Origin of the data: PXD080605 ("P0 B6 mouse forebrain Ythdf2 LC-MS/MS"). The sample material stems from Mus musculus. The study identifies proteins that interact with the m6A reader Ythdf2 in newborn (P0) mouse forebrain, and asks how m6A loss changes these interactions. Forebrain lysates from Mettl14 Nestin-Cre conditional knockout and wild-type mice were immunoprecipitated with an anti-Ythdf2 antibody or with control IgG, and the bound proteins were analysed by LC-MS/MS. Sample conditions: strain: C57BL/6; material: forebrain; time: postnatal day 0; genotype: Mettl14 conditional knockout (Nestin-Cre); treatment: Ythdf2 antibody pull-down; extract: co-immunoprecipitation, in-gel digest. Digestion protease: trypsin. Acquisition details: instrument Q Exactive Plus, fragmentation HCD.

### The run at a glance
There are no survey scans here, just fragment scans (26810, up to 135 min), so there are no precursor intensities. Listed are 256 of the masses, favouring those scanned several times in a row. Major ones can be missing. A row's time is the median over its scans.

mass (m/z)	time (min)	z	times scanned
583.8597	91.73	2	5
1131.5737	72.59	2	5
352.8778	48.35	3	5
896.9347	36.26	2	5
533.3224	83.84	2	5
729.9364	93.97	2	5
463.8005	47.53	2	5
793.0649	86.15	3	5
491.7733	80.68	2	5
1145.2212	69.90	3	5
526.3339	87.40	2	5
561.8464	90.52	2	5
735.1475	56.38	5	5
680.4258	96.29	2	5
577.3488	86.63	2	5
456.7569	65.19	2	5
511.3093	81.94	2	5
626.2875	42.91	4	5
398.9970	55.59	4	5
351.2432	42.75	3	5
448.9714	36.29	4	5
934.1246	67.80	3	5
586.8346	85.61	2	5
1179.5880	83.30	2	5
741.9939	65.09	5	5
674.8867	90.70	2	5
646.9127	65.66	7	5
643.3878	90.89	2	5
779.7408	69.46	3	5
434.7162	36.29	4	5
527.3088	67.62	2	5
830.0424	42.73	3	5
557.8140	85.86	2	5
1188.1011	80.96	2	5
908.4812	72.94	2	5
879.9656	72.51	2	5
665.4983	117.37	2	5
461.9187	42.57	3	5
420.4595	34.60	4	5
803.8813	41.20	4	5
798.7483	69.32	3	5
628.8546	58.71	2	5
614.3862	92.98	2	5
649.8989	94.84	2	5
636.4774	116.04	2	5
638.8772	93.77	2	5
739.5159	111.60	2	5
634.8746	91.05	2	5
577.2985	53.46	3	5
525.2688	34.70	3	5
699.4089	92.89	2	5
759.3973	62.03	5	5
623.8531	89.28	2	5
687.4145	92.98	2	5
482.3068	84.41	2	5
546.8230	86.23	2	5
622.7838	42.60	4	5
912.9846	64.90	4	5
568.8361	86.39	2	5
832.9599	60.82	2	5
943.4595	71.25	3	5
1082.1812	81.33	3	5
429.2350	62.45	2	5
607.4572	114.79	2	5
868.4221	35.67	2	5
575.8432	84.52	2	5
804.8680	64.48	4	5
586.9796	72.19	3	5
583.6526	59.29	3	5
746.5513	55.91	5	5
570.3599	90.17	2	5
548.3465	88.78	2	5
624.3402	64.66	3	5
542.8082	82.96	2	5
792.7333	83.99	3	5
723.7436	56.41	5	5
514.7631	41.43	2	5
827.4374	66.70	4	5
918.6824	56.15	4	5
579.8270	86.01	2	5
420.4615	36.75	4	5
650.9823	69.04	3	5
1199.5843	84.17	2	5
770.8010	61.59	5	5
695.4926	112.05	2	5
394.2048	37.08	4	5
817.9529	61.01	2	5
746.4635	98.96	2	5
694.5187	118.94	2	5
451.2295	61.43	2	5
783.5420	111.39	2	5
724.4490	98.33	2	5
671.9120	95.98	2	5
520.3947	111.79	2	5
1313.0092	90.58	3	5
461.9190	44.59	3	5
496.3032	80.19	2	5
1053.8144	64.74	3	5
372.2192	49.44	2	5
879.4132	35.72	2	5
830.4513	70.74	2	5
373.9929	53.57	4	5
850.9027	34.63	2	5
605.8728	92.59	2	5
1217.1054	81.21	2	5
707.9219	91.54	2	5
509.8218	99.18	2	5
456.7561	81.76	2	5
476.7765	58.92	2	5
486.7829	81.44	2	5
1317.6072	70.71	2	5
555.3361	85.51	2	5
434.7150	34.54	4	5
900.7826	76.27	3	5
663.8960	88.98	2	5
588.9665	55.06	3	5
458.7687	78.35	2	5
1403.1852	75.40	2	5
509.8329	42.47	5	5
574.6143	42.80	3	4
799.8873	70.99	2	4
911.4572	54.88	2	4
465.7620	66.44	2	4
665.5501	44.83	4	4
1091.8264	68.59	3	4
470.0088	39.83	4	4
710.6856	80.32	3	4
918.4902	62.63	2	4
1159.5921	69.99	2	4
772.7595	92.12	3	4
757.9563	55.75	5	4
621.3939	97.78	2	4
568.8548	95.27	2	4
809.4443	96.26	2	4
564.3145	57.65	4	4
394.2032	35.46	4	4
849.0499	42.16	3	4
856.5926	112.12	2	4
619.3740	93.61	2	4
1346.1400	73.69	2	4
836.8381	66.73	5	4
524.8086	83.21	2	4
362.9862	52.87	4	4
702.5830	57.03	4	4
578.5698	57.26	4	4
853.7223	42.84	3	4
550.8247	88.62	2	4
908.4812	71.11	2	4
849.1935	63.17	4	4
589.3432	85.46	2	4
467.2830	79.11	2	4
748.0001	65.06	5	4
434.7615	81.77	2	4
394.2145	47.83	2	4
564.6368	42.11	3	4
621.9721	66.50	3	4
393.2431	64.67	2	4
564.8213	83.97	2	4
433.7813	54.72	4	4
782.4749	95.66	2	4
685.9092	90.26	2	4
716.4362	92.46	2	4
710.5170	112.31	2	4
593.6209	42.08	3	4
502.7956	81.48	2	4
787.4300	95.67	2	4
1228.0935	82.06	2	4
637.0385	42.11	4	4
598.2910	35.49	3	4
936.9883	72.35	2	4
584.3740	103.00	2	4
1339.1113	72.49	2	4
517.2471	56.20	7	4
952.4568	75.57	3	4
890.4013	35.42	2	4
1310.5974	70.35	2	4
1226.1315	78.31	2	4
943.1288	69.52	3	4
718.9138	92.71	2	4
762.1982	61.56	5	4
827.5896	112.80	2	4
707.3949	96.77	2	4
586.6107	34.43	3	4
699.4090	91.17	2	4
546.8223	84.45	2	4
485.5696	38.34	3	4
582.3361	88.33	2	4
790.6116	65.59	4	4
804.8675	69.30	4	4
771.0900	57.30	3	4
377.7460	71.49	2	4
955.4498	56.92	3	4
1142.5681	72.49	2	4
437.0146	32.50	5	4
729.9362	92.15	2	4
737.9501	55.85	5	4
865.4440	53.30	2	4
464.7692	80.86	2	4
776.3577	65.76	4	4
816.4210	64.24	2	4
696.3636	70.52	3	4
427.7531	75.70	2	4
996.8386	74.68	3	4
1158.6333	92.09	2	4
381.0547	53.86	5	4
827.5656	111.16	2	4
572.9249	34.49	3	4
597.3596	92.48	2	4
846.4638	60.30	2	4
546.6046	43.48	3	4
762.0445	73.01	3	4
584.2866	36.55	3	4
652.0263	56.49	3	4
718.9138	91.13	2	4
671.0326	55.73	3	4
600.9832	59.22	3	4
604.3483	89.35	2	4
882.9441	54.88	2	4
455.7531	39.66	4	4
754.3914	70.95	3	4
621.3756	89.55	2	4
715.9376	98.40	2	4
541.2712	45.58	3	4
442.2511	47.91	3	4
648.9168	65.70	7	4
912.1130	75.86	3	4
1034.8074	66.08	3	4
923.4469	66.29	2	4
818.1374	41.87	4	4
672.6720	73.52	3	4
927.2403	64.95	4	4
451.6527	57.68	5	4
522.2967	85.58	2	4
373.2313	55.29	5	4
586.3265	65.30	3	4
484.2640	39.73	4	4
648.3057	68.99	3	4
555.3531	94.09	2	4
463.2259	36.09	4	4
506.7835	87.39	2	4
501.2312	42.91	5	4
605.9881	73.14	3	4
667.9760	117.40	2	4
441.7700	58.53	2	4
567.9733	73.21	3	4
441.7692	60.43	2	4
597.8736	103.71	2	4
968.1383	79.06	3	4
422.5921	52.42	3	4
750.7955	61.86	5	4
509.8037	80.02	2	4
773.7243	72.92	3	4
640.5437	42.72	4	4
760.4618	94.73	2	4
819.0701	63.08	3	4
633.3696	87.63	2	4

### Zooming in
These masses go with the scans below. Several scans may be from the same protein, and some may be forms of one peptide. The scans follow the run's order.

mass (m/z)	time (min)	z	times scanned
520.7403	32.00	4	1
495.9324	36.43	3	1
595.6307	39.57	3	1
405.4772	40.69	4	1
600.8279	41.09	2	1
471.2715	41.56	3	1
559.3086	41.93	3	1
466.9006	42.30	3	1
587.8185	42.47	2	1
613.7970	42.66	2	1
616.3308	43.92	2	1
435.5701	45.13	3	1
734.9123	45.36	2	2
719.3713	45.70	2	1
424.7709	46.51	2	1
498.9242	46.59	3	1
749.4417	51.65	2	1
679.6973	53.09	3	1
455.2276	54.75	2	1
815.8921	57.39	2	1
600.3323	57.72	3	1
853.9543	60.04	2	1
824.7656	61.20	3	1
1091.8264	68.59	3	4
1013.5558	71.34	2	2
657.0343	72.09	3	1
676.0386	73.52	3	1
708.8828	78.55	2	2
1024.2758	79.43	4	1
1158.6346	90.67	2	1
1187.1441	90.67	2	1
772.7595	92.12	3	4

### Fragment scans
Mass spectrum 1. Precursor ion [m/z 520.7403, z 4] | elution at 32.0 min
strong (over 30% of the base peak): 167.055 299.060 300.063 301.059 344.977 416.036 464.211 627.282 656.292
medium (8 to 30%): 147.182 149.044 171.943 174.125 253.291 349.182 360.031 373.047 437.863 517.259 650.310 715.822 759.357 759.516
Peak identities:
| m/z | ion |
|---|---|
| 349.182 | y3 |
| 464.211 | y4 |
| 650.310 | y6 |
| 627.282 | y16^3 |
| 656.292 | y17^3 |
| 715.822 | b12^2 |
| 759.357 | b13^2 |
Putative peptide: LSC[Carbamidomethyl]GDRQREQAESVDSSR (confidence 85%)

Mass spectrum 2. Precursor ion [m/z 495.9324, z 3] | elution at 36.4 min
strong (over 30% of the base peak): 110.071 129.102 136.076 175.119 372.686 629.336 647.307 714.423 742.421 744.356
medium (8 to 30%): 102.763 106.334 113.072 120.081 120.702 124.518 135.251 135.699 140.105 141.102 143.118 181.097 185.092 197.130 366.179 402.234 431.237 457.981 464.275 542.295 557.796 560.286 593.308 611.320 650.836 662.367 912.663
Peak identities:
| m/z | ion |
|---|---|
| 175.119 | y1 |
| 431.237 | y4 |
| 560.286 | y5 |
| 647.307 | y6 |
| 744.356 | y7 |
| 372.686 | y7^2 |
| 629.336 | b6 |
| 742.421 | b7 |
| 611.320 | b6-H2O |
| 714.423 | a7 |
Putative peptide: RLQGSSLPSEAANR (confidence 99%)

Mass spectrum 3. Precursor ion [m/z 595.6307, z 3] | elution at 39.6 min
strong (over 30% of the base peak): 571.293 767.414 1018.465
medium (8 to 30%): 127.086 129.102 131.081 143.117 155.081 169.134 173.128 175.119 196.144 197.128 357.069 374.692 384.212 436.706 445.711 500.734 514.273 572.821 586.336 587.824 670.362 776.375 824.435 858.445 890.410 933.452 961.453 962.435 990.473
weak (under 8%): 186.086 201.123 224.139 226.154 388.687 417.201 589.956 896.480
Peak identities:
| m/z | ion |
|---|---|
| 175.119 | y1 |
| 514.273 | y5 |
| 571.293 | y6 |
| 670.362 | y7 |
| 767.414 | y8 |
| 384.212 | y8^2 |
| 824.435 | y9 |
| 388.687 | b6^2 |
| 417.201 | b7^2 |
| 890.410 | b8 |
| 445.711 | b8^2 |
| 961.453 | b9 |
| 1018.465 | b10 |
| 436.706 | b8-H2O^2 |
| 500.734 | b10-H2O^2 |
| 131.081 | a1 |
| 933.452 | a9 |
| 990.473 | a10 |
| 589.956 | prec-NH3^3 |
| 127.086 | int(GP-CO) |
| 155.081 | int(GP) |
| 169.134 | int(PV-CO) |
| 186.086 | int(GQ) |
| 197.128 | int(PV) |
Putative peptide: [Carbamidomethyl]-TERFGQGGAGPVGGQGPR (confidence 50%) / TE[Carbamidomethyl]RFGQGGAGPVGGQGPR (confidence 15%)
These differ only in where the modification sits.

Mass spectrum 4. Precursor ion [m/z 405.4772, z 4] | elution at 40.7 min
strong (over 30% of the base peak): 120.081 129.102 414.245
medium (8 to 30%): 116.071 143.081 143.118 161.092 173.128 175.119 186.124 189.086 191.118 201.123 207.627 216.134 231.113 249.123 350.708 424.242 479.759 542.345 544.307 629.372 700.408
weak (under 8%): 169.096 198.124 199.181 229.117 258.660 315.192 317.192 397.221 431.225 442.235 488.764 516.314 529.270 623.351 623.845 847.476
Peak identities:
| m/z | ion |
|---|---|
| 175.119 | y1 |
| 317.192 | y3 |
| 414.245 | y4 |
| 207.627 | y4^2 |
| 542.345 | y5 |
| 629.372 | y6 |
| 315.192 | y6^2 |
| 700.408 | y7 |
| 350.708 | y7^2 |
| 847.476 | y8 |
| 424.242 | y8^2 |
| 488.764 | y9^2 |
| 623.351 | y12^2 |
| 189.086 | b2 |
| 431.225 | b5 |
| 544.307 | b6 |
| 397.221 | y4-NH3 |
| 479.759 | y9-H2O^2 |
| 161.092 | a2 |
| 516.314 | a6 |
| 143.081 | int(AA) |
| 169.096 | int(PA) |
| 186.124 | int(GK) |
| 198.124 | int(SK-H2O) |
| 201.123 | int(VE-CO) |
| 216.134 | int(SK) |
| 229.117 | int(VE) |
| 120.081 | imm. F |
Putative peptide: STGKGIVEFASKPAAR (confidence 99%)

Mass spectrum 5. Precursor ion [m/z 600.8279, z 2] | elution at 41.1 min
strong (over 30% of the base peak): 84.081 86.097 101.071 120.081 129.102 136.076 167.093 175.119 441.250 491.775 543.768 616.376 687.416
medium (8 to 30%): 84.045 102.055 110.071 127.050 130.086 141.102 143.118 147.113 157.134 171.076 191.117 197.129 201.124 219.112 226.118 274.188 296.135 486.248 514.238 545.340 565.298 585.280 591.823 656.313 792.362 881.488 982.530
Peak identities:
| m/z | ion |
|---|---|
| 175.119 | y1 |
| 274.188 | y2 |
| 545.340 | y5 |
| 616.376 | y6 |
| 687.416 | y7 |
| 881.488 | y8 |
| 441.250 | y8^2 |
| 982.530 | y9 |
| 491.775 | y9^2 |
| 219.112 | b2 |
| 514.238 | b4 |
| 585.280 | b5 |
| 656.313 | b6 |
| 191.117 | a2 |
| 486.248 | a4 |
| 591.823 | prec-H2O^2 |
| 201.124 | int(LS) |
| 296.135 | int(TH[Carbamidomethyl]) |
| 86.097 | imm. L/I |
| 110.071 | imm. H |
| 120.081 | imm. F |
Putative peptide: FATH[Carbamidomethyl]AAALSVR (confidence 90%)

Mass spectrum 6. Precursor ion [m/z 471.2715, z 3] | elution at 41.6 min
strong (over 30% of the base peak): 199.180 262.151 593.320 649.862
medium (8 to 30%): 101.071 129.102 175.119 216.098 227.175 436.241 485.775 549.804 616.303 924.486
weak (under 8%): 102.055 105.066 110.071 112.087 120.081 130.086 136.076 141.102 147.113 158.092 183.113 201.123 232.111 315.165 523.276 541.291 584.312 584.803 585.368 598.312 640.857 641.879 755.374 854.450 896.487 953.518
Peak identities:
| m/z | ion |
|---|---|
| 175.119 | y1 |
| 262.151 | y2 |
| 616.303 | y5 |
| 436.241 | y7^2 |
| 485.775 | y8^2 |
| 549.804 | y9^2 |
| 593.320 | y10^2 |
| 649.862 | y11^2 |
| 227.175 | b2 |
| 158.092 | y1-NH3 |
| 755.374 | y6-NH3 |
| 854.450 | y7-NH3 |
| 953.518 | y8-NH3 |
| 541.291 | y9-NH3^2 |
| 584.312 | y10-H2O^2 |
| 584.803 | y10-NH3^2 |
| 640.857 | y11-H2O^2 |
| 199.180 | a2 |
| 183.113 | int(LS-H2O) |
| 201.123 | int(LS) |
| 216.098 | int(SQ) |
| 315.165 | int(SQV) |
| 101.071 | imm. Q |
| 102.055 | imm. E |
| 112.087 | imm. R-NH3 |
Putative peptide: LLSQVVRPQESR (confidence 99%)

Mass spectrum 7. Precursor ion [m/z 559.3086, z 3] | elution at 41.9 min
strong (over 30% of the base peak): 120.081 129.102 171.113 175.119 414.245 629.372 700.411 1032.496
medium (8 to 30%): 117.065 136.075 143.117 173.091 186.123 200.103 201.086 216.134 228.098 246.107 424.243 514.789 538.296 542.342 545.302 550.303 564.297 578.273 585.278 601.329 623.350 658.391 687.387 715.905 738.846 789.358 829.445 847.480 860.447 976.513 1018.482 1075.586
Against scan 4, this peptide measures about 57.02 Da heavier. The peaks in common include that scan's y1, y4, y5, y6, y8, y8^2 and y12^2. Moved by the same mass: scan 4's b2 to 246.107, b6 to 601.329.
Peak identities:
| m/z | ion |
|---|---|
| 175.119 | y1 |
| 414.245 | y4 |
| 542.342 | y5 |
| 629.372 | y6 |
| 847.480 | y8 |
| 424.243 | y8^2 |
| 1075.586 | y10 |
| 538.296 | y10^2 |
| 623.350 | y12^2 |
| 687.387 | y13^2 |
| 715.905 | y14^2 |
| 246.107 | b2 |
| 601.329 | b6 |
| 829.445 | b8 |
| 976.513 | b9 |
| 228.098 | b2-H2O |
| 117.065 | a1 |
| 143.117 | int(GI-CO) |
| 171.113 | int(GI) |
| 186.123 | int(GK) |
| 216.134 | int(SK) |
| 120.081 | imm. F |
Putative peptide: [Carbamidomethyl]-STGKGIVEFASKPAAR (confidence 70%)

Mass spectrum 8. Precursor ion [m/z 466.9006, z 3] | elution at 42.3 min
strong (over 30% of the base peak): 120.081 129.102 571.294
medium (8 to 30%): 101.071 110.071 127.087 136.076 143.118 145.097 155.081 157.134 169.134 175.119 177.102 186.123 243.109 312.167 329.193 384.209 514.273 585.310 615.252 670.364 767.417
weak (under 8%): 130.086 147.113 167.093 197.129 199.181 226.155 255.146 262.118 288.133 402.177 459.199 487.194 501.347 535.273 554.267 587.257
Peak identities:
| m/z | ion |
|---|---|
| 175.119 | y1 |
| 329.193 | y3 |
| 514.273 | y5 |
| 571.294 | y6 |
| 670.364 | y7 |
| 767.417 | y8 |
| 384.209 | y8^2 |
| 262.118 | b2 |
| 255.146 | y2-NH3 |
| 312.167 | y3-NH3 |
| 554.267 | y6-NH3 |
| 487.194 | b5-NH3 |
| 615.252 | b7-NH3 |
| 177.102 | a1 |
| 127.087 | int(GP-CO) |
| 155.081 | int(GP) |
| 169.134 | int(PV-CO) |
| 197.129 | int(PV) |
| 243.109 | int(GQG) |
| 101.071 | imm. Q |
| 120.081 | imm. F |
Putative peptide: [Carbamidomethyl]-FGQGGAGPVGGQGPR (confidence 70%)

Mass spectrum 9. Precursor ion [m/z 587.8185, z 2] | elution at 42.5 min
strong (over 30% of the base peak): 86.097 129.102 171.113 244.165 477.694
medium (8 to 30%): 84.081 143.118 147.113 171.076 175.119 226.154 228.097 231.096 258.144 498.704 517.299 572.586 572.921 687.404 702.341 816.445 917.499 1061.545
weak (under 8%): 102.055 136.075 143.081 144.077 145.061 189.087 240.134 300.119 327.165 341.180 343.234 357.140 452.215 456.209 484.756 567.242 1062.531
Peak identities:
| m/z | ion |
|---|---|
| 147.113 | y1 |
| 244.165 | y2 |
| 343.234 | y3 |
| 517.299 | y5 |
| 687.404 | y7 |
| 816.445 | y8 |
| 917.499 | y9 |
| 1061.545 | y11 |
| 171.113 | b2 |
| 258.144 | b3 |
| 129.102 | y1-H2O |
| 226.154 | y2-H2O |
| 240.134 | b3-H2O |
| 341.180 | b4-H2O |
| 143.118 | a2 |
| 145.061 | int(GS) |
| 171.076 | int(ST-H2O) |
| 189.087 | int(ST) |
| 231.096 | int(TE) |
| 84.081 | imm. K-NH3 |
| 86.097 | imm. L/I |
| 102.055 | imm. E |
Putative peptide: LGSTEVASSVPK (confidence 99%)

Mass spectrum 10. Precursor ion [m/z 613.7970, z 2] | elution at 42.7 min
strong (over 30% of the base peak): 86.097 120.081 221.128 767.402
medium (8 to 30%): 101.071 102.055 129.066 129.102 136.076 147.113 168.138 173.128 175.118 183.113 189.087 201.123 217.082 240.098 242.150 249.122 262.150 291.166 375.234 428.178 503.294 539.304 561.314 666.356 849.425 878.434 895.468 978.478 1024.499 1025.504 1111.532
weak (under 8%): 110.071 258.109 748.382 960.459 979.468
Peak identities:
| m/z | ion |
|---|---|
| 147.113 | y1 |
| 291.166 | y3 |
| 748.382 | y7 |
| 849.425 | y8 |
| 978.478 | y9 |
| 249.122 | b2 |
| 129.102 | y1-H2O |
| 960.459 | y9-H2O |
| 221.128 | a2 |
| 86.097 | imm. L/I |
| 101.071 | imm. Q |
| 102.055 | imm. E |
| 120.081 | imm. F |
Putative peptide: TFETSQLESGK (confidence 99%)
Probable second peptide in the scan: ISEQTYQLSR (2+, m/z 612.81): y1 175.118, b2 201.123, y2 262.150, y3 375.234, y4 503.294, y5 666.356, y6 767.402, y7 895.468, y8 1024.499, y9 1111.532

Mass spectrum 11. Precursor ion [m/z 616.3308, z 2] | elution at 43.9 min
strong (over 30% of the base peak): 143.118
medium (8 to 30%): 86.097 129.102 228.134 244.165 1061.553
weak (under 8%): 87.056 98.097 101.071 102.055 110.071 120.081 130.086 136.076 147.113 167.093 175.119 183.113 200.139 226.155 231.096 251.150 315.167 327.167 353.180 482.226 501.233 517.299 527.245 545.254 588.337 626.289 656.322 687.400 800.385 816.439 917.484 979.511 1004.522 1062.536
Compared with scan 9, the neutral mass is about 57.02 Da heavier. The peaks in common include that scan's y1, y2, y5, y7, y8, y9 and y11. Shifted by that mass: that scan's b2 to 228.134, b3 to 315.167.
Peak identities:
| m/z | ion |
|---|---|
| 147.113 | y1 |
| 244.165 | y2 |
| 517.299 | y5 |
| 588.337 | y6 |
| 687.400 | y7 |
| 816.439 | y8 |
| 917.484 | y9 |
| 1004.522 | y10 |
| 1061.553 | y11 |
| 228.134 | b2 |
| 315.167 | b3 |
| 545.254 | b5 |
| 129.102 | y1-H2O |
| 130.086 | y1-NH3 |
| 226.155 | y2-H2O |
| 527.245 | b5-H2O |
| 143.118 | a1 |
| 200.139 | a2 |
| 231.096 | int(TE) |
| 86.097 | imm. L/I |
| 102.055 | imm. E |
Putative peptide: [Carbamidomethyl]-LGSTEVASSVPK (confidence 90%)

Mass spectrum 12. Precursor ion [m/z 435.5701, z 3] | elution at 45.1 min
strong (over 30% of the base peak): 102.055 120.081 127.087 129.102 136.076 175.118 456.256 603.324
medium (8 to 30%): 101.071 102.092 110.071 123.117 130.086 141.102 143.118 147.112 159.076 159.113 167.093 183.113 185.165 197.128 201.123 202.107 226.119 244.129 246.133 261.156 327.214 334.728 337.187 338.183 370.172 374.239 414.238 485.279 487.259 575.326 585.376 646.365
Peak identities:
| m/z | ion |
|---|---|
| 147.112 | y1 |
| 261.156 | y2 |
| 374.239 | y3 |
| 327.214 | b2 |
| 456.256 | b3 |
| 603.324 | b4 |
| 129.102 | y1-H2O |
| 130.086 | y1-NH3 |
| 244.129 | y2-NH3 |
| 575.326 | a4 |
| 101.071 | imm. Q |
| 102.055 | imm. E |
| 120.081 | imm. F |
Putative peptide: [Carbamidomethyl]-RIEFAEQINK (confidence 70%)

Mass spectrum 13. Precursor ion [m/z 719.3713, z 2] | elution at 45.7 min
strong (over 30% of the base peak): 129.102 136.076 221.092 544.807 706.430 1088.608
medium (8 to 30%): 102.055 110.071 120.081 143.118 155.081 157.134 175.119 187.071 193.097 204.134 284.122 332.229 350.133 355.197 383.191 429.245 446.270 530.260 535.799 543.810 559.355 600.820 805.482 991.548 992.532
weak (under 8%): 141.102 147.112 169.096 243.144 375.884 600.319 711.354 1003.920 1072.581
Peak identities:
| m/z | ion |
|---|---|
| 147.112 | y1 |
| 204.134 | y2 |
| 332.229 | y3 |
| 446.270 | y4 |
| 559.355 | y5 |
| 706.430 | y6 |
| 991.548 | y9 |
| 1088.608 | y10 |
| 544.807 | y10^2 |
| 221.092 | b2 |
| 350.133 | b3 |
| 129.102 | y1-H2O |
| 429.245 | y4-NH3 |
| 535.799 | y10-H2O^2 |
| 600.319 | y11-H2O^2 |
| 600.820 | y11-NH3^2 |
| 193.097 | a2 |
| 155.081 | int(PG) |
| 187.071 | int(GE) |
| 243.144 | int(NK) |
| 284.122 | int(GEP) |
| 383.191 | int(PGEV) |
| 530.260 | int(PGEVF) |
| 102.055 | imm. E |
| 120.081 | imm. F |
| 136.076 | imm. Y |
Putative peptide: YGEPGEVFINKGK (confidence 99%)

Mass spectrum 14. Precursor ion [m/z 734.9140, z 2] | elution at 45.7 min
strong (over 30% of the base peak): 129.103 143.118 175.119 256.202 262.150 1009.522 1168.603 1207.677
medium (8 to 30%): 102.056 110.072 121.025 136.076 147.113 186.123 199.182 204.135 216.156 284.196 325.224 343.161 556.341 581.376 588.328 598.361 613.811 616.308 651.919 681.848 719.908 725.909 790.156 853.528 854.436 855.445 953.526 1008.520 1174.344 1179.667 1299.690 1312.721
Peak identities:
| m/z | ion |
|---|---|
| 175.119 | y1 |
| 262.150 | y2 |
| 616.308 | y5 |
| 284.196 | b2 |
| 598.361 | b5 |
| 853.528 | b7 |
| 1207.677 | b10 |
| 854.436 | y7-NH3 |
| 953.526 | y8-NH3 |
| 1168.603 | y10-NH3 |
| 143.118 | a1 |
| 256.202 | a2 |
| 725.909 | prec-H2O^2 |
| 102.056 | imm. E |
Putative peptide: [Carbamidomethyl]-LLSQVVRPQESR (confidence 35%)

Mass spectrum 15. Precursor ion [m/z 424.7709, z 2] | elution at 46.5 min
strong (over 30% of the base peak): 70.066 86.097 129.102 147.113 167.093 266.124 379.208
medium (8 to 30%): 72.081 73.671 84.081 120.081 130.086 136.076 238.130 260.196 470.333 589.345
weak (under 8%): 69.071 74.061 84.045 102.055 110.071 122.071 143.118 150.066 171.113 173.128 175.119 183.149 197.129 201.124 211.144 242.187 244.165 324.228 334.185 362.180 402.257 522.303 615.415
Peak identities:
| m/z | ion |
|---|---|
| 147.113 | y1 |
| 260.196 | y2 |
| 470.333 | y4 |
| 266.124 | b2 |
| 379.208 | b3 |
| 589.345 | b5 |
| 129.102 | y1-H2O |
| 130.086 | y1-NH3 |
| 242.187 | y2-H2O |
| 167.093 | a1 |
| 238.130 | a2 |
| 183.149 | int(IP-CO) |
| 211.144 | int(IP) |
| 324.228 | int(IPI) |
| 70.066 | imm. P |
| 84.081 | imm. K-NH3 |
| 86.097 | imm. L/I |
| 110.071 | imm. H |
Putative peptide: [Carbamidomethyl]-HAIPIIK (confidence 25%) / H[Carbamidomethyl]AIPIIK (confidence 5%)
These differ only in where the modification sits.

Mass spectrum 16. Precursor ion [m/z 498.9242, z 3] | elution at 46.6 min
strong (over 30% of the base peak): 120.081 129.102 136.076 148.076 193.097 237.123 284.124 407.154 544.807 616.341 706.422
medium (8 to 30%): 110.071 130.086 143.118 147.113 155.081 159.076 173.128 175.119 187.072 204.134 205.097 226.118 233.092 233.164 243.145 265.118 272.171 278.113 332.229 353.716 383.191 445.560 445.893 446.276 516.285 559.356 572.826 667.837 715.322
Compared with scan 13, the neutral mass is about 57.02 Da heavier. Recurring here: that scan's y1, y2, y3, y4, y5, y6 and y10^2. Shifted by that mass: scan 13's b2 to 278.113, b3 to 407.154.
Peak identities:
| m/z | ion |
|---|---|
| 147.113 | y1 |
| 204.134 | y2 |
| 332.229 | y3 |
| 446.276 | y4 |
| 559.356 | y5 |
| 706.422 | y6 |
| 353.716 | y6^2 |
| 544.807 | y10^2 |
| 278.113 | b2 |
| 407.154 | b3 |
| 129.102 | y1-H2O |
| 130.086 | y1-NH3 |
| 193.097 | a1 |
| 155.081 | int(PG) |
| 159.076 | int(GE-CO) |
| 187.072 | int(GE) |
| 243.145 | int(NK) |
| 284.124 | int(GEP) |
| 383.191 | int(PGEV) |
| 120.081 | imm. F |
| 136.076 | imm. Y |
Putative peptide: [Carbamidomethyl]-YGEPGEVFINKGK (confidence 70%)

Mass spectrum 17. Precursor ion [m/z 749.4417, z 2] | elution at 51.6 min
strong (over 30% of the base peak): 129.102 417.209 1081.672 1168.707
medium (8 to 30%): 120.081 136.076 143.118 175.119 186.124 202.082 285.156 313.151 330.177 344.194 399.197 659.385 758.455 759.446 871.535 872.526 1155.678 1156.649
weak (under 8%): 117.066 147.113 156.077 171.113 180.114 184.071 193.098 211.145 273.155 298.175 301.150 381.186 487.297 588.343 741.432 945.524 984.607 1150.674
Peak identities:
| m/z | ion |
|---|---|
| 175.119 | y1 |
| 487.297 | y5 |
| 588.343 | y6 |
| 659.385 | y7 |
| 758.455 | y8 |
| 871.535 | y9 |
| 984.607 | y10 |
| 1081.672 | y11 |
| 1168.707 | y12 |
| 202.082 | b2 |
| 330.177 | b3 |
| 417.209 | b4 |
| 741.432 | y8-NH3 |
| 184.071 | b2-H2O |
| 313.151 | b3-NH3 |
| 399.197 | b4-H2O |
| 117.066 | a1 |
| 143.118 | int(VA-CO) |
| 171.113 | int(VA) |
| 186.124 | int(GK) |
| 211.145 | int(PI) |
| 273.155 | int(GKS) |
| 298.175 | int(SPI) |
Putative peptide: [Carbamidomethyl]-SGKSPILVATAVAAR (confidence 75%)

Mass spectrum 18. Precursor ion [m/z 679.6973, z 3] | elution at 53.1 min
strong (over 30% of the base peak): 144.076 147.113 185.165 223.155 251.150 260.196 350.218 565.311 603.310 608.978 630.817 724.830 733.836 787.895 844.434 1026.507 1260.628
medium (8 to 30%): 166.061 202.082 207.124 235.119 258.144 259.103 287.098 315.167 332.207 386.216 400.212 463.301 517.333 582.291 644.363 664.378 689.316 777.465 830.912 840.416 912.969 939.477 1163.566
Peak identities:
| m/z | ion |
|---|---|
| 147.113 | y1 |
| 260.196 | y2 |
| 517.333 | y5 |
| 939.477 | y9 |
| 1026.507 | y10 |
| 1163.566 | y11 |
| 582.291 | y11^2 |
| 1260.628 | y12 |
| 630.817 | y12^2 |
| 787.895 | y15^2 |
| 844.434 | y16^2 |
| 912.969 | y17^2 |
| 608.978 | y17^3 |
| 350.218 | b3 |
| 463.301 | b4 |
| 664.378 | b6 |
| 777.465 | b7 |
| 332.207 | b3-H2O |
| 830.912 | b16-H2O^2 |
| 185.165 | a2 |
| 202.082 | int(SN) |
| 207.124 | int(PH-CO) |
| 223.155 | int(IH-CO) |
| 235.119 | int(PH) |
| 251.150 | int(IH) |
| 258.144 | int(SAV) |
| 315.167 | int(LSN) |
Putative peptide: VIHLSNLPHSGYSDSAVLK (confidence 99%)

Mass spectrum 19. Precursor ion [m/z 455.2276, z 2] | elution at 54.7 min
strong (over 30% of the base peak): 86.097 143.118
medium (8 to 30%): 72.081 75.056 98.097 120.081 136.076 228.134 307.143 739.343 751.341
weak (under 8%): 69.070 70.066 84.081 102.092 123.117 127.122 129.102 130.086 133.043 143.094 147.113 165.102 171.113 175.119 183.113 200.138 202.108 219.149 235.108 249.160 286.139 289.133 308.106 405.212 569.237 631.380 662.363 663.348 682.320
Peak identities:
| m/z | ion |
|---|---|
| 147.113 | y1 |
| 307.143 | y2 |
| 569.237 | y4 |
| 682.320 | y5 |
| 739.343 | y6 |
| 171.113 | b1 |
| 228.134 | b2 |
| 129.102 | y1-H2O |
| 130.086 | y1-NH3 |
| 289.133 | y2-H2O |
| 143.118 | a1 |
| 200.138 | a2 |
| 286.139 | int(GLD) |
| 308.106 | int(FC[Carbamidomethyl]) |
| 84.081 | imm. K-NH3 |
| 86.097 | imm. L/I |
| 120.081 | imm. F |
| 133.043 | imm. C(cam) |
Putative peptide: [Carbamidomethyl]-IGLDFC[Carbamidomethyl]K (confidence 90%)

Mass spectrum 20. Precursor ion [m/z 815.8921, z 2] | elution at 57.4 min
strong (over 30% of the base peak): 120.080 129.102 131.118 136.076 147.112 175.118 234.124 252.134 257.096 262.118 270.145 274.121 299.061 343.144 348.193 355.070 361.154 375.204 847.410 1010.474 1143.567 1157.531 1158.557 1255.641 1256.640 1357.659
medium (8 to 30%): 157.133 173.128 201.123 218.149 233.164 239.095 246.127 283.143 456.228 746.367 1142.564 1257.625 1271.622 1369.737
Peak identities:
| m/z | ion |
|---|---|
| 147.112 | y1 |
| 218.149 | y2 |
| 746.367 | y6 |
| 847.410 | y7 |
| 1010.474 | y8 |
| 1357.659 | y11 |
| 274.121 | b2 |
| 361.154 | b3 |
| 129.102 | y1-H2O |
| 201.123 | y2-NH3 |
| 343.144 | b3-H2O |
| 456.228 | b4-H2O |
| 246.127 | a2 |
| 348.193 | int(SLF) |
| 120.080 | imm. F |
| 136.076 | imm. Y |
Putative peptide: LC[Carbamidomethyl]SLFYTNEE[Carbamidomethyl]VAK (confidence 35%) / LC[Carbamidomethyl]SLFYTNE[Carbamidomethyl]EVAK (confidence 35%)
These differ only in where the modification sits.

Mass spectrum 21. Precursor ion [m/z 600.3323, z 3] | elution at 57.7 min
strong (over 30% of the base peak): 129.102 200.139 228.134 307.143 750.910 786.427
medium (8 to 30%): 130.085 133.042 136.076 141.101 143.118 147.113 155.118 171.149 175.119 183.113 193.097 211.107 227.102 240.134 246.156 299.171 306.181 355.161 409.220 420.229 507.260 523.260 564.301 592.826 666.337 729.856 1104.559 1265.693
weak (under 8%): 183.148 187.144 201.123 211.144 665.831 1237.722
Peak identities:
| m/z | ion |
|---|---|
| 147.113 | y1 |
| 307.143 | y2 |
| 420.229 | y3 |
| 507.260 | y4 |
| 750.910 | y13^2 |
| 786.427 | y14^2 |
| 228.134 | b2 |
| 299.171 | b3 |
| 129.102 | y1-H2O |
| 130.085 | y1-NH3 |
| 211.107 | b2-NH3 |
| 200.139 | a2 |
| 183.113 | int(IS-H2O) |
| 201.123 | int(IS) |
| 133.042 | imm. C(cam) |
Putative peptide: NIAPNISRAEIISLC[Carbamidomethyl]K (confidence 90%)

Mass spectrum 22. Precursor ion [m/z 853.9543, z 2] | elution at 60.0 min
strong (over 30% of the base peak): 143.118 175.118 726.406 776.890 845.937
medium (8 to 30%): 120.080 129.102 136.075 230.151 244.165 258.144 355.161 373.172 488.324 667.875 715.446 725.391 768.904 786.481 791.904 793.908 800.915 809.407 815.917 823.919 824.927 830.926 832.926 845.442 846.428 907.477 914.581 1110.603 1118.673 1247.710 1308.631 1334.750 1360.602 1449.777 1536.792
Peak identities:
| m/z | ion |
|---|---|
| 175.118 | y1 |
| 488.324 | y4 |
| 715.446 | y6 |
| 786.481 | y7 |
| 914.581 | y8 |
| 1118.673 | y10 |
| 1247.710 | y11 |
| 1334.750 | y12 |
| 667.875 | y12^2 |
| 1449.777 | y13 |
| 725.391 | y13^2 |
| 1536.792 | y14 |
| 768.904 | y14^2 |
| 258.144 | b2 |
| 373.172 | b3 |
| 355.161 | b3-H2O |
| 143.118 | a1 |
| 230.151 | a2 |
| 845.442 | prec-NH3^2 |
| 120.080 | imm. F |
Putative peptide: [Carbamidomethyl]-ISDSEGFKANLSLLR (confidence 65%)

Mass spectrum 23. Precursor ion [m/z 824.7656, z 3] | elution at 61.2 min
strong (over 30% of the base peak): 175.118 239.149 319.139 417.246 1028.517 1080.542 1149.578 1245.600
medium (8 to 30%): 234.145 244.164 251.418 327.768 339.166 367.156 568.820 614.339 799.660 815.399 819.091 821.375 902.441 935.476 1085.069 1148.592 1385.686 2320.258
Peak identities: -
Putative peptide: not identified

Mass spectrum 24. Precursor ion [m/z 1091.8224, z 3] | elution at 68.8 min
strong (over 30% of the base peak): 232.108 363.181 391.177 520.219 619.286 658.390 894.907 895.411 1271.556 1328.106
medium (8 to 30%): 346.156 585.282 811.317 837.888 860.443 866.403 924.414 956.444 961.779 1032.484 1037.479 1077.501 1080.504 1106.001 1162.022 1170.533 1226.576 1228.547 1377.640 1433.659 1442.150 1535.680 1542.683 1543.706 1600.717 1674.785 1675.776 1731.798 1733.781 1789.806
Peak identities: -
Putative peptide: unassigned

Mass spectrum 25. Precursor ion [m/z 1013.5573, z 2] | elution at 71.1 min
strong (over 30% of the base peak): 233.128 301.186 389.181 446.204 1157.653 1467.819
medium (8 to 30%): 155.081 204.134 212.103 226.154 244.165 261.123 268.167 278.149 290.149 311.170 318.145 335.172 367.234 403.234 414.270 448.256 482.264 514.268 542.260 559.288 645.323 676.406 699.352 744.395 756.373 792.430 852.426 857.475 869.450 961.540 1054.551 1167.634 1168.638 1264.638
Peak identities: -
Putative peptide: no reliable match

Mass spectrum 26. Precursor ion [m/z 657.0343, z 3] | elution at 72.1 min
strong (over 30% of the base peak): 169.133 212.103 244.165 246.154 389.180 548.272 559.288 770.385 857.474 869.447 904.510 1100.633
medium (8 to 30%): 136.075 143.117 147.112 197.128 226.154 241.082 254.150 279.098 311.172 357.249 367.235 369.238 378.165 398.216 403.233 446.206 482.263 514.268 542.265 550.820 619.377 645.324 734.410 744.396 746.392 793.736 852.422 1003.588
Peak identities:
| m/z | ion |
|---|---|
| 147.112 | y1 |
| 244.165 | y2 |
| 357.249 | y3 |
| 619.377 | y5 |
| 734.410 | y6 |
| 904.510 | y8 |
| 1003.588 | y9 |
| 1100.633 | y10 |
| 550.820 | y10^2 |
| 559.288 | b5 |
| 770.385 | b7 |
| 869.447 | b8 |
| 226.154 | y2-H2O |
| 542.265 | b5-NH3 |
| 852.422 | b8-NH3 |
| 143.117 | a2 |
| 169.133 | int(VP-CO) |
| 197.128 | int(VP) |
| 212.103 | int(PN) |
| 254.150 | int(PVG) |
| 279.098 | int(DY) |
| 311.172 | int(PNV) |
| 367.235 | int(PVGI) |
| 378.165 | int(DYV) |
| 389.180 | int(PYQ) |
| 446.206 | int(GPYQ) |
| 482.263 | int(PVGID) |
| 645.324 | int(PVGIDY) |
| 136.075 | imm. Y |
Putative peptide: IGPYQPNVPVGIDYVIPK (confidence 99%)

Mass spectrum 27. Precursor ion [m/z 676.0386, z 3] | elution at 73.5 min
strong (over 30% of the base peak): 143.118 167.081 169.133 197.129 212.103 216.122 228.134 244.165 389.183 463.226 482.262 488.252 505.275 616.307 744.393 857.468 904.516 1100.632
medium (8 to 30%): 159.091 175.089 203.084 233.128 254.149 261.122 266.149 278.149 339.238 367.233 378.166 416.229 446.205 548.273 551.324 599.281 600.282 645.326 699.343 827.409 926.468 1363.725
Peak identities:
| m/z | ion |
|---|---|
| 244.165 | y2 |
| 904.516 | y8 |
| 1100.632 | y10 |
| 228.134 | b2 |
| 488.252 | b4 |
| 616.307 | b5 |
| 827.409 | b7 |
| 926.468 | b8 |
| 339.238 | y3-H2O |
| 599.281 | b5-NH3 |
| 143.118 | a1 |
| 254.149 | int(PVG) |
| 367.233 | int(PVGI) |
| 378.166 | int(DYV) |
| 389.183 | int(PYQ) |
| 446.205 | int(GPYQ) |
| 482.262 | int(PVGID) |
| 645.326 | int(PVGIDY) |
| 699.343 | int(PYQPNV) |
Putative peptide: [Carbamidomethyl]-IGPYQPNVPVGIDYVIPK (confidence 40%)

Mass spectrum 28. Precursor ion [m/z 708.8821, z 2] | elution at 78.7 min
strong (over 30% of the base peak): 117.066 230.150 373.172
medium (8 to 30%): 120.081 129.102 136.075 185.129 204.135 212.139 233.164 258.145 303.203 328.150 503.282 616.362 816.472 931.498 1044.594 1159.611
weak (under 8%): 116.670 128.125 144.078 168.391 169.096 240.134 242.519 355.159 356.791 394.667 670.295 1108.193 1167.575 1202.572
Peak identities:
| m/z | ion |
|---|---|
| 204.135 | y2 |
| 816.472 | y6 |
| 1044.594 | y8 |
| 1159.611 | y9 |
| 258.145 | b2 |
| 373.172 | b3 |
| 129.102 | y1-H2O |
| 240.134 | b2-H2O |
| 355.159 | b3-H2O |
| 230.150 | a2 |
Putative peptide: KEDEVK[Carbamidomethyl]QWLGK (confidence 30%)

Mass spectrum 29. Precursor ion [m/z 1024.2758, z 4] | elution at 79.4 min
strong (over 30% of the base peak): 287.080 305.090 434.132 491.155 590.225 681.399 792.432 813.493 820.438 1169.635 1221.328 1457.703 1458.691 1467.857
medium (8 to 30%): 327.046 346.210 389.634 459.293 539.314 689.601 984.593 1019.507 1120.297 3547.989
Peak identities:
| m/z | ion |
|---|---|
| 346.210 | y3 |
| 459.293 | y4 |
| 813.493 | y7 |
| 1457.703 | y13 |
| 1019.507 | y18^2 |
| 305.090 | b2 |
| 434.132 | b3 |
| 491.155 | b4 |
| 590.225 | b5 |
| 287.080 | b2-H2O |
| 539.314 | int(PEKLA) |
Putative peptide: [Carbamidomethyl]-C[Carbamidomethyl]SEGVFLLTTTPRPVIVEPLEQLDDEDGLPEKLAQK (confidence 40%)

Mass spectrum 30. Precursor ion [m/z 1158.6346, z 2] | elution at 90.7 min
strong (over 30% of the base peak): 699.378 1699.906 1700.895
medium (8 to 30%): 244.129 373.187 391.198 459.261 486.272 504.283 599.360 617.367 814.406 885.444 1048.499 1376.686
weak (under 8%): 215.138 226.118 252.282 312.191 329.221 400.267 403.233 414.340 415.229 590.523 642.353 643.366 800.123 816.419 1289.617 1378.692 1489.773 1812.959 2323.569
Peak identities:
| m/z | ion |
|---|---|
| 642.353 | y6 |
| 699.378 | y7 |
| 814.406 | y8 |
| 885.444 | y9 |
| 1048.499 | y10 |
| 1376.686 | y13 |
| 1489.773 | y14 |
| 1699.906 | y16 |
| 244.129 | b3 |
| 391.198 | b4 |
| 504.283 | b5 |
| 617.367 | b6 |
| 226.118 | b3-H2O |
| 373.187 | b4-H2O |
| 486.272 | b5-H2O |
| 599.360 | b6-H2O |
| 403.233 | int(AAFL) |
Putative peptide: TAAFLLPILSQIYADGPGEALR (confidence 99%)

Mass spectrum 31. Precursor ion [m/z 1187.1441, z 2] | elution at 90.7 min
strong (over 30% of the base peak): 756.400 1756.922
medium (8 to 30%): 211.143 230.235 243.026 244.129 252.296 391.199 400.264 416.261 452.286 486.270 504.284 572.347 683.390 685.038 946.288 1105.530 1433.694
Peak identities: -
Putative peptide: not identified

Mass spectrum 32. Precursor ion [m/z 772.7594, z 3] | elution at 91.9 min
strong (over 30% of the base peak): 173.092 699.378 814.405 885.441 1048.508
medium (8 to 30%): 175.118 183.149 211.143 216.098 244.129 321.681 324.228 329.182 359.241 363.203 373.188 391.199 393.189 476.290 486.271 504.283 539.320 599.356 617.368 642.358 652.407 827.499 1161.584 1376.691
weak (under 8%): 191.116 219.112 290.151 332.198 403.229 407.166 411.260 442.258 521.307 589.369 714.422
Same neutral mass as scan 30, at another charge. Recurring here: that scan's b5, b6, y6, y7, y8, y9, y10 and y13.
Peak identities:
| m/z | ion |
|---|---|
| 175.118 | y1 |
| 359.241 | y3 |
| 642.358 | y6 |
| 321.681 | y6^2 |
| 699.378 | y7 |
| 814.405 | y8 |
| 885.441 | y9 |
| 1048.508 | y10 |
| 1161.584 | y11 |
| 1376.691 | y13 |
| 173.092 | b2 |
| 244.129 | b3 |
| 391.199 | b4 |
| 504.283 | b5 |
| 617.368 | b6 |
| 714.422 | b7 |
| 827.499 | b8 |
| 373.188 | b4-H2O |
| 486.271 | b5-H2O |
| 599.356 | b6-H2O |
| 363.203 | a4 |
| 476.290 | a5 |
| 589.369 | a6 |
| 183.149 | int(LP-CO) |
| 191.116 | int(AF-CO) |
| 211.143 | int(LP) |
| 216.098 | int(SQ) |
| 219.112 | int(AF) |
| 290.151 | int(AAF) |
| 324.228 | int(LLP) |
| 329.182 | int(LSQ) |
| 332.198 | int(AFL) |
| 411.260 | int(PILS) |
| 539.320 | int(PILSQ) |
| 652.407 | int(PILSQI) |
Putative peptide: TAAFLLPILSQIYADGPGEALR (confidence 99%)

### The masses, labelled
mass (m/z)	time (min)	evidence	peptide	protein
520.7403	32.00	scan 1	LSC[Carbamidomethyl]GDRQREQAESVDSSR	Zc3h13
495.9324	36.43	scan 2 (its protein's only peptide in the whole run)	RLQGSSLPSEAANR	Trappc9 (rests on one peptide)
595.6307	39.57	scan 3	[Carbamidomethyl]-TERFGQGGAGPVGGQGPR (uncertain)	Sfpq, if the peptide is right
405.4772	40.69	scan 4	STGKGIVEFASKPAAR	Sfpq
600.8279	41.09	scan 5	FATH[Carbamidomethyl]AAALSVR	Sfpq
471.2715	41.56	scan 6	LLSQVVRPQESR	Zc3h13
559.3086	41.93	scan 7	[Carbamidomethyl]-STGKGIVEFASKPAAR (uncertain)	Sfpq, if the peptide is right
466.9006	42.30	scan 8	[Carbamidomethyl]-FGQGGAGPVGGQGPR (uncertain)	Sfpq, if the peptide is right
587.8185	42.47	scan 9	LGSTEVASSVPK	Ythdf2
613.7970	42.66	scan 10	TFETSQLESGK	Zc3h13
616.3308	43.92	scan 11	[Carbamidomethyl]-LGSTEVASSVPK	Ythdf2
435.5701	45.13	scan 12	[Carbamidomethyl]-RIEFAEQINK (uncertain)	Pnn, if the peptide is right
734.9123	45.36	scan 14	[Carbamidomethyl]-LLSQVVRPQESR (only a guess)	Zc3h13, if the peptide is right
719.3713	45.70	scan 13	YGEPGEVFINKGK	Sfpq
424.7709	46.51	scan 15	[Carbamidomethyl]-HAIPIIK (only a guess)	Ddx3x (or a close relative), if the peptide is right
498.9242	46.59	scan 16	[Carbamidomethyl]-YGEPGEVFINKGK (uncertain)	Sfpq, if the peptide is right
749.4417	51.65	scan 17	[Carbamidomethyl]-SGKSPILVATAVAAR (uncertain)	Ddx3x (or a close relative), if the peptide is right
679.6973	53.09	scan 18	VIHLSNLPHSGYSDSAVLK	Matr3
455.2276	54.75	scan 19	[Carbamidomethyl]-IGLDFC[Carbamidomethyl]K	Ddx3x (or a close relative)
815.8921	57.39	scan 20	LC[Carbamidomethyl]SLFYTNEE[Carbamidomethyl]VAK (only a guess)	Matr3, if the peptide is right
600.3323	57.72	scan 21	NIAPNISRAEIISLC[Carbamidomethyl]K	Srrt
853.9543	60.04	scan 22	[Carbamidomethyl]-ISDSEGFKANLSLLR (uncertain)	Sfpq, if the peptide is right
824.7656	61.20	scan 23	no label	-
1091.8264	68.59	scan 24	no label	-
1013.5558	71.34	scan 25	no label	-
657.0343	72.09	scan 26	IGPYQPNVPVGIDYVIPK	Matr3
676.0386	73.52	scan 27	[Carbamidomethyl]-IGPYQPNVPVGIDYVIPK (only a guess)	Matr3, if the peptide is right
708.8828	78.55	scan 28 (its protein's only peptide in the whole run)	KEDEVK[Carbamidomethyl]QWLGK (only a guess)	Chd2, if the peptide is right (rests on one peptide)
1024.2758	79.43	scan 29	[Carbamidomethyl]-C[Carbamidomethyl]SEGVFLLTTTPRPVIVEPLEQLDDEDGLPEKLAQK (only a guess)	Sfpq, if the peptide is right
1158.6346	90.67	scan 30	TAAFLLPILSQIYADGPGEALR	Ddx3x
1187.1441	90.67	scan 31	no label	-
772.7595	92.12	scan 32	TAAFLLPILSQIYADGPGEALR	Ddx3x

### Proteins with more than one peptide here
- Scans 1, 6 and 10: 3 peptides of Zinc finger CCCH domain-containing protein 13 (Zc3h13, E9Q784). These scans cover residues 939-950, 990-1007 and 1439-1449 of its 1729 residues. Scan 14 may belong here too.
- Scans 4, 5 and 13: 3 peptides of Splicing factor, proline- and glutamine-rich (Sfpq, Q8VIJ6). These scans cover residues 312-324, 358-368 and 402-417 of its 699 residues. Scans 3, 7, 8, 16, 22 and 29 may belong here too.
- Scans 18 and 26: 2 peptides of Matrin-3 (Matr3, Q8K310). These scans cover residues 497-515 and 780-797 of its 846 residues. Scans 20 and 27 may belong here too.
- Scans 19, 30 and 32: 2 peptides of ATP-dependent RNA helicase DDX3X (Ddx3x, Q62167). These scans cover residues 231-252 and 336-342 of its 662 residues. 1 of the peptides could also come from a close relative. Scans 15 and 17 may belong here too.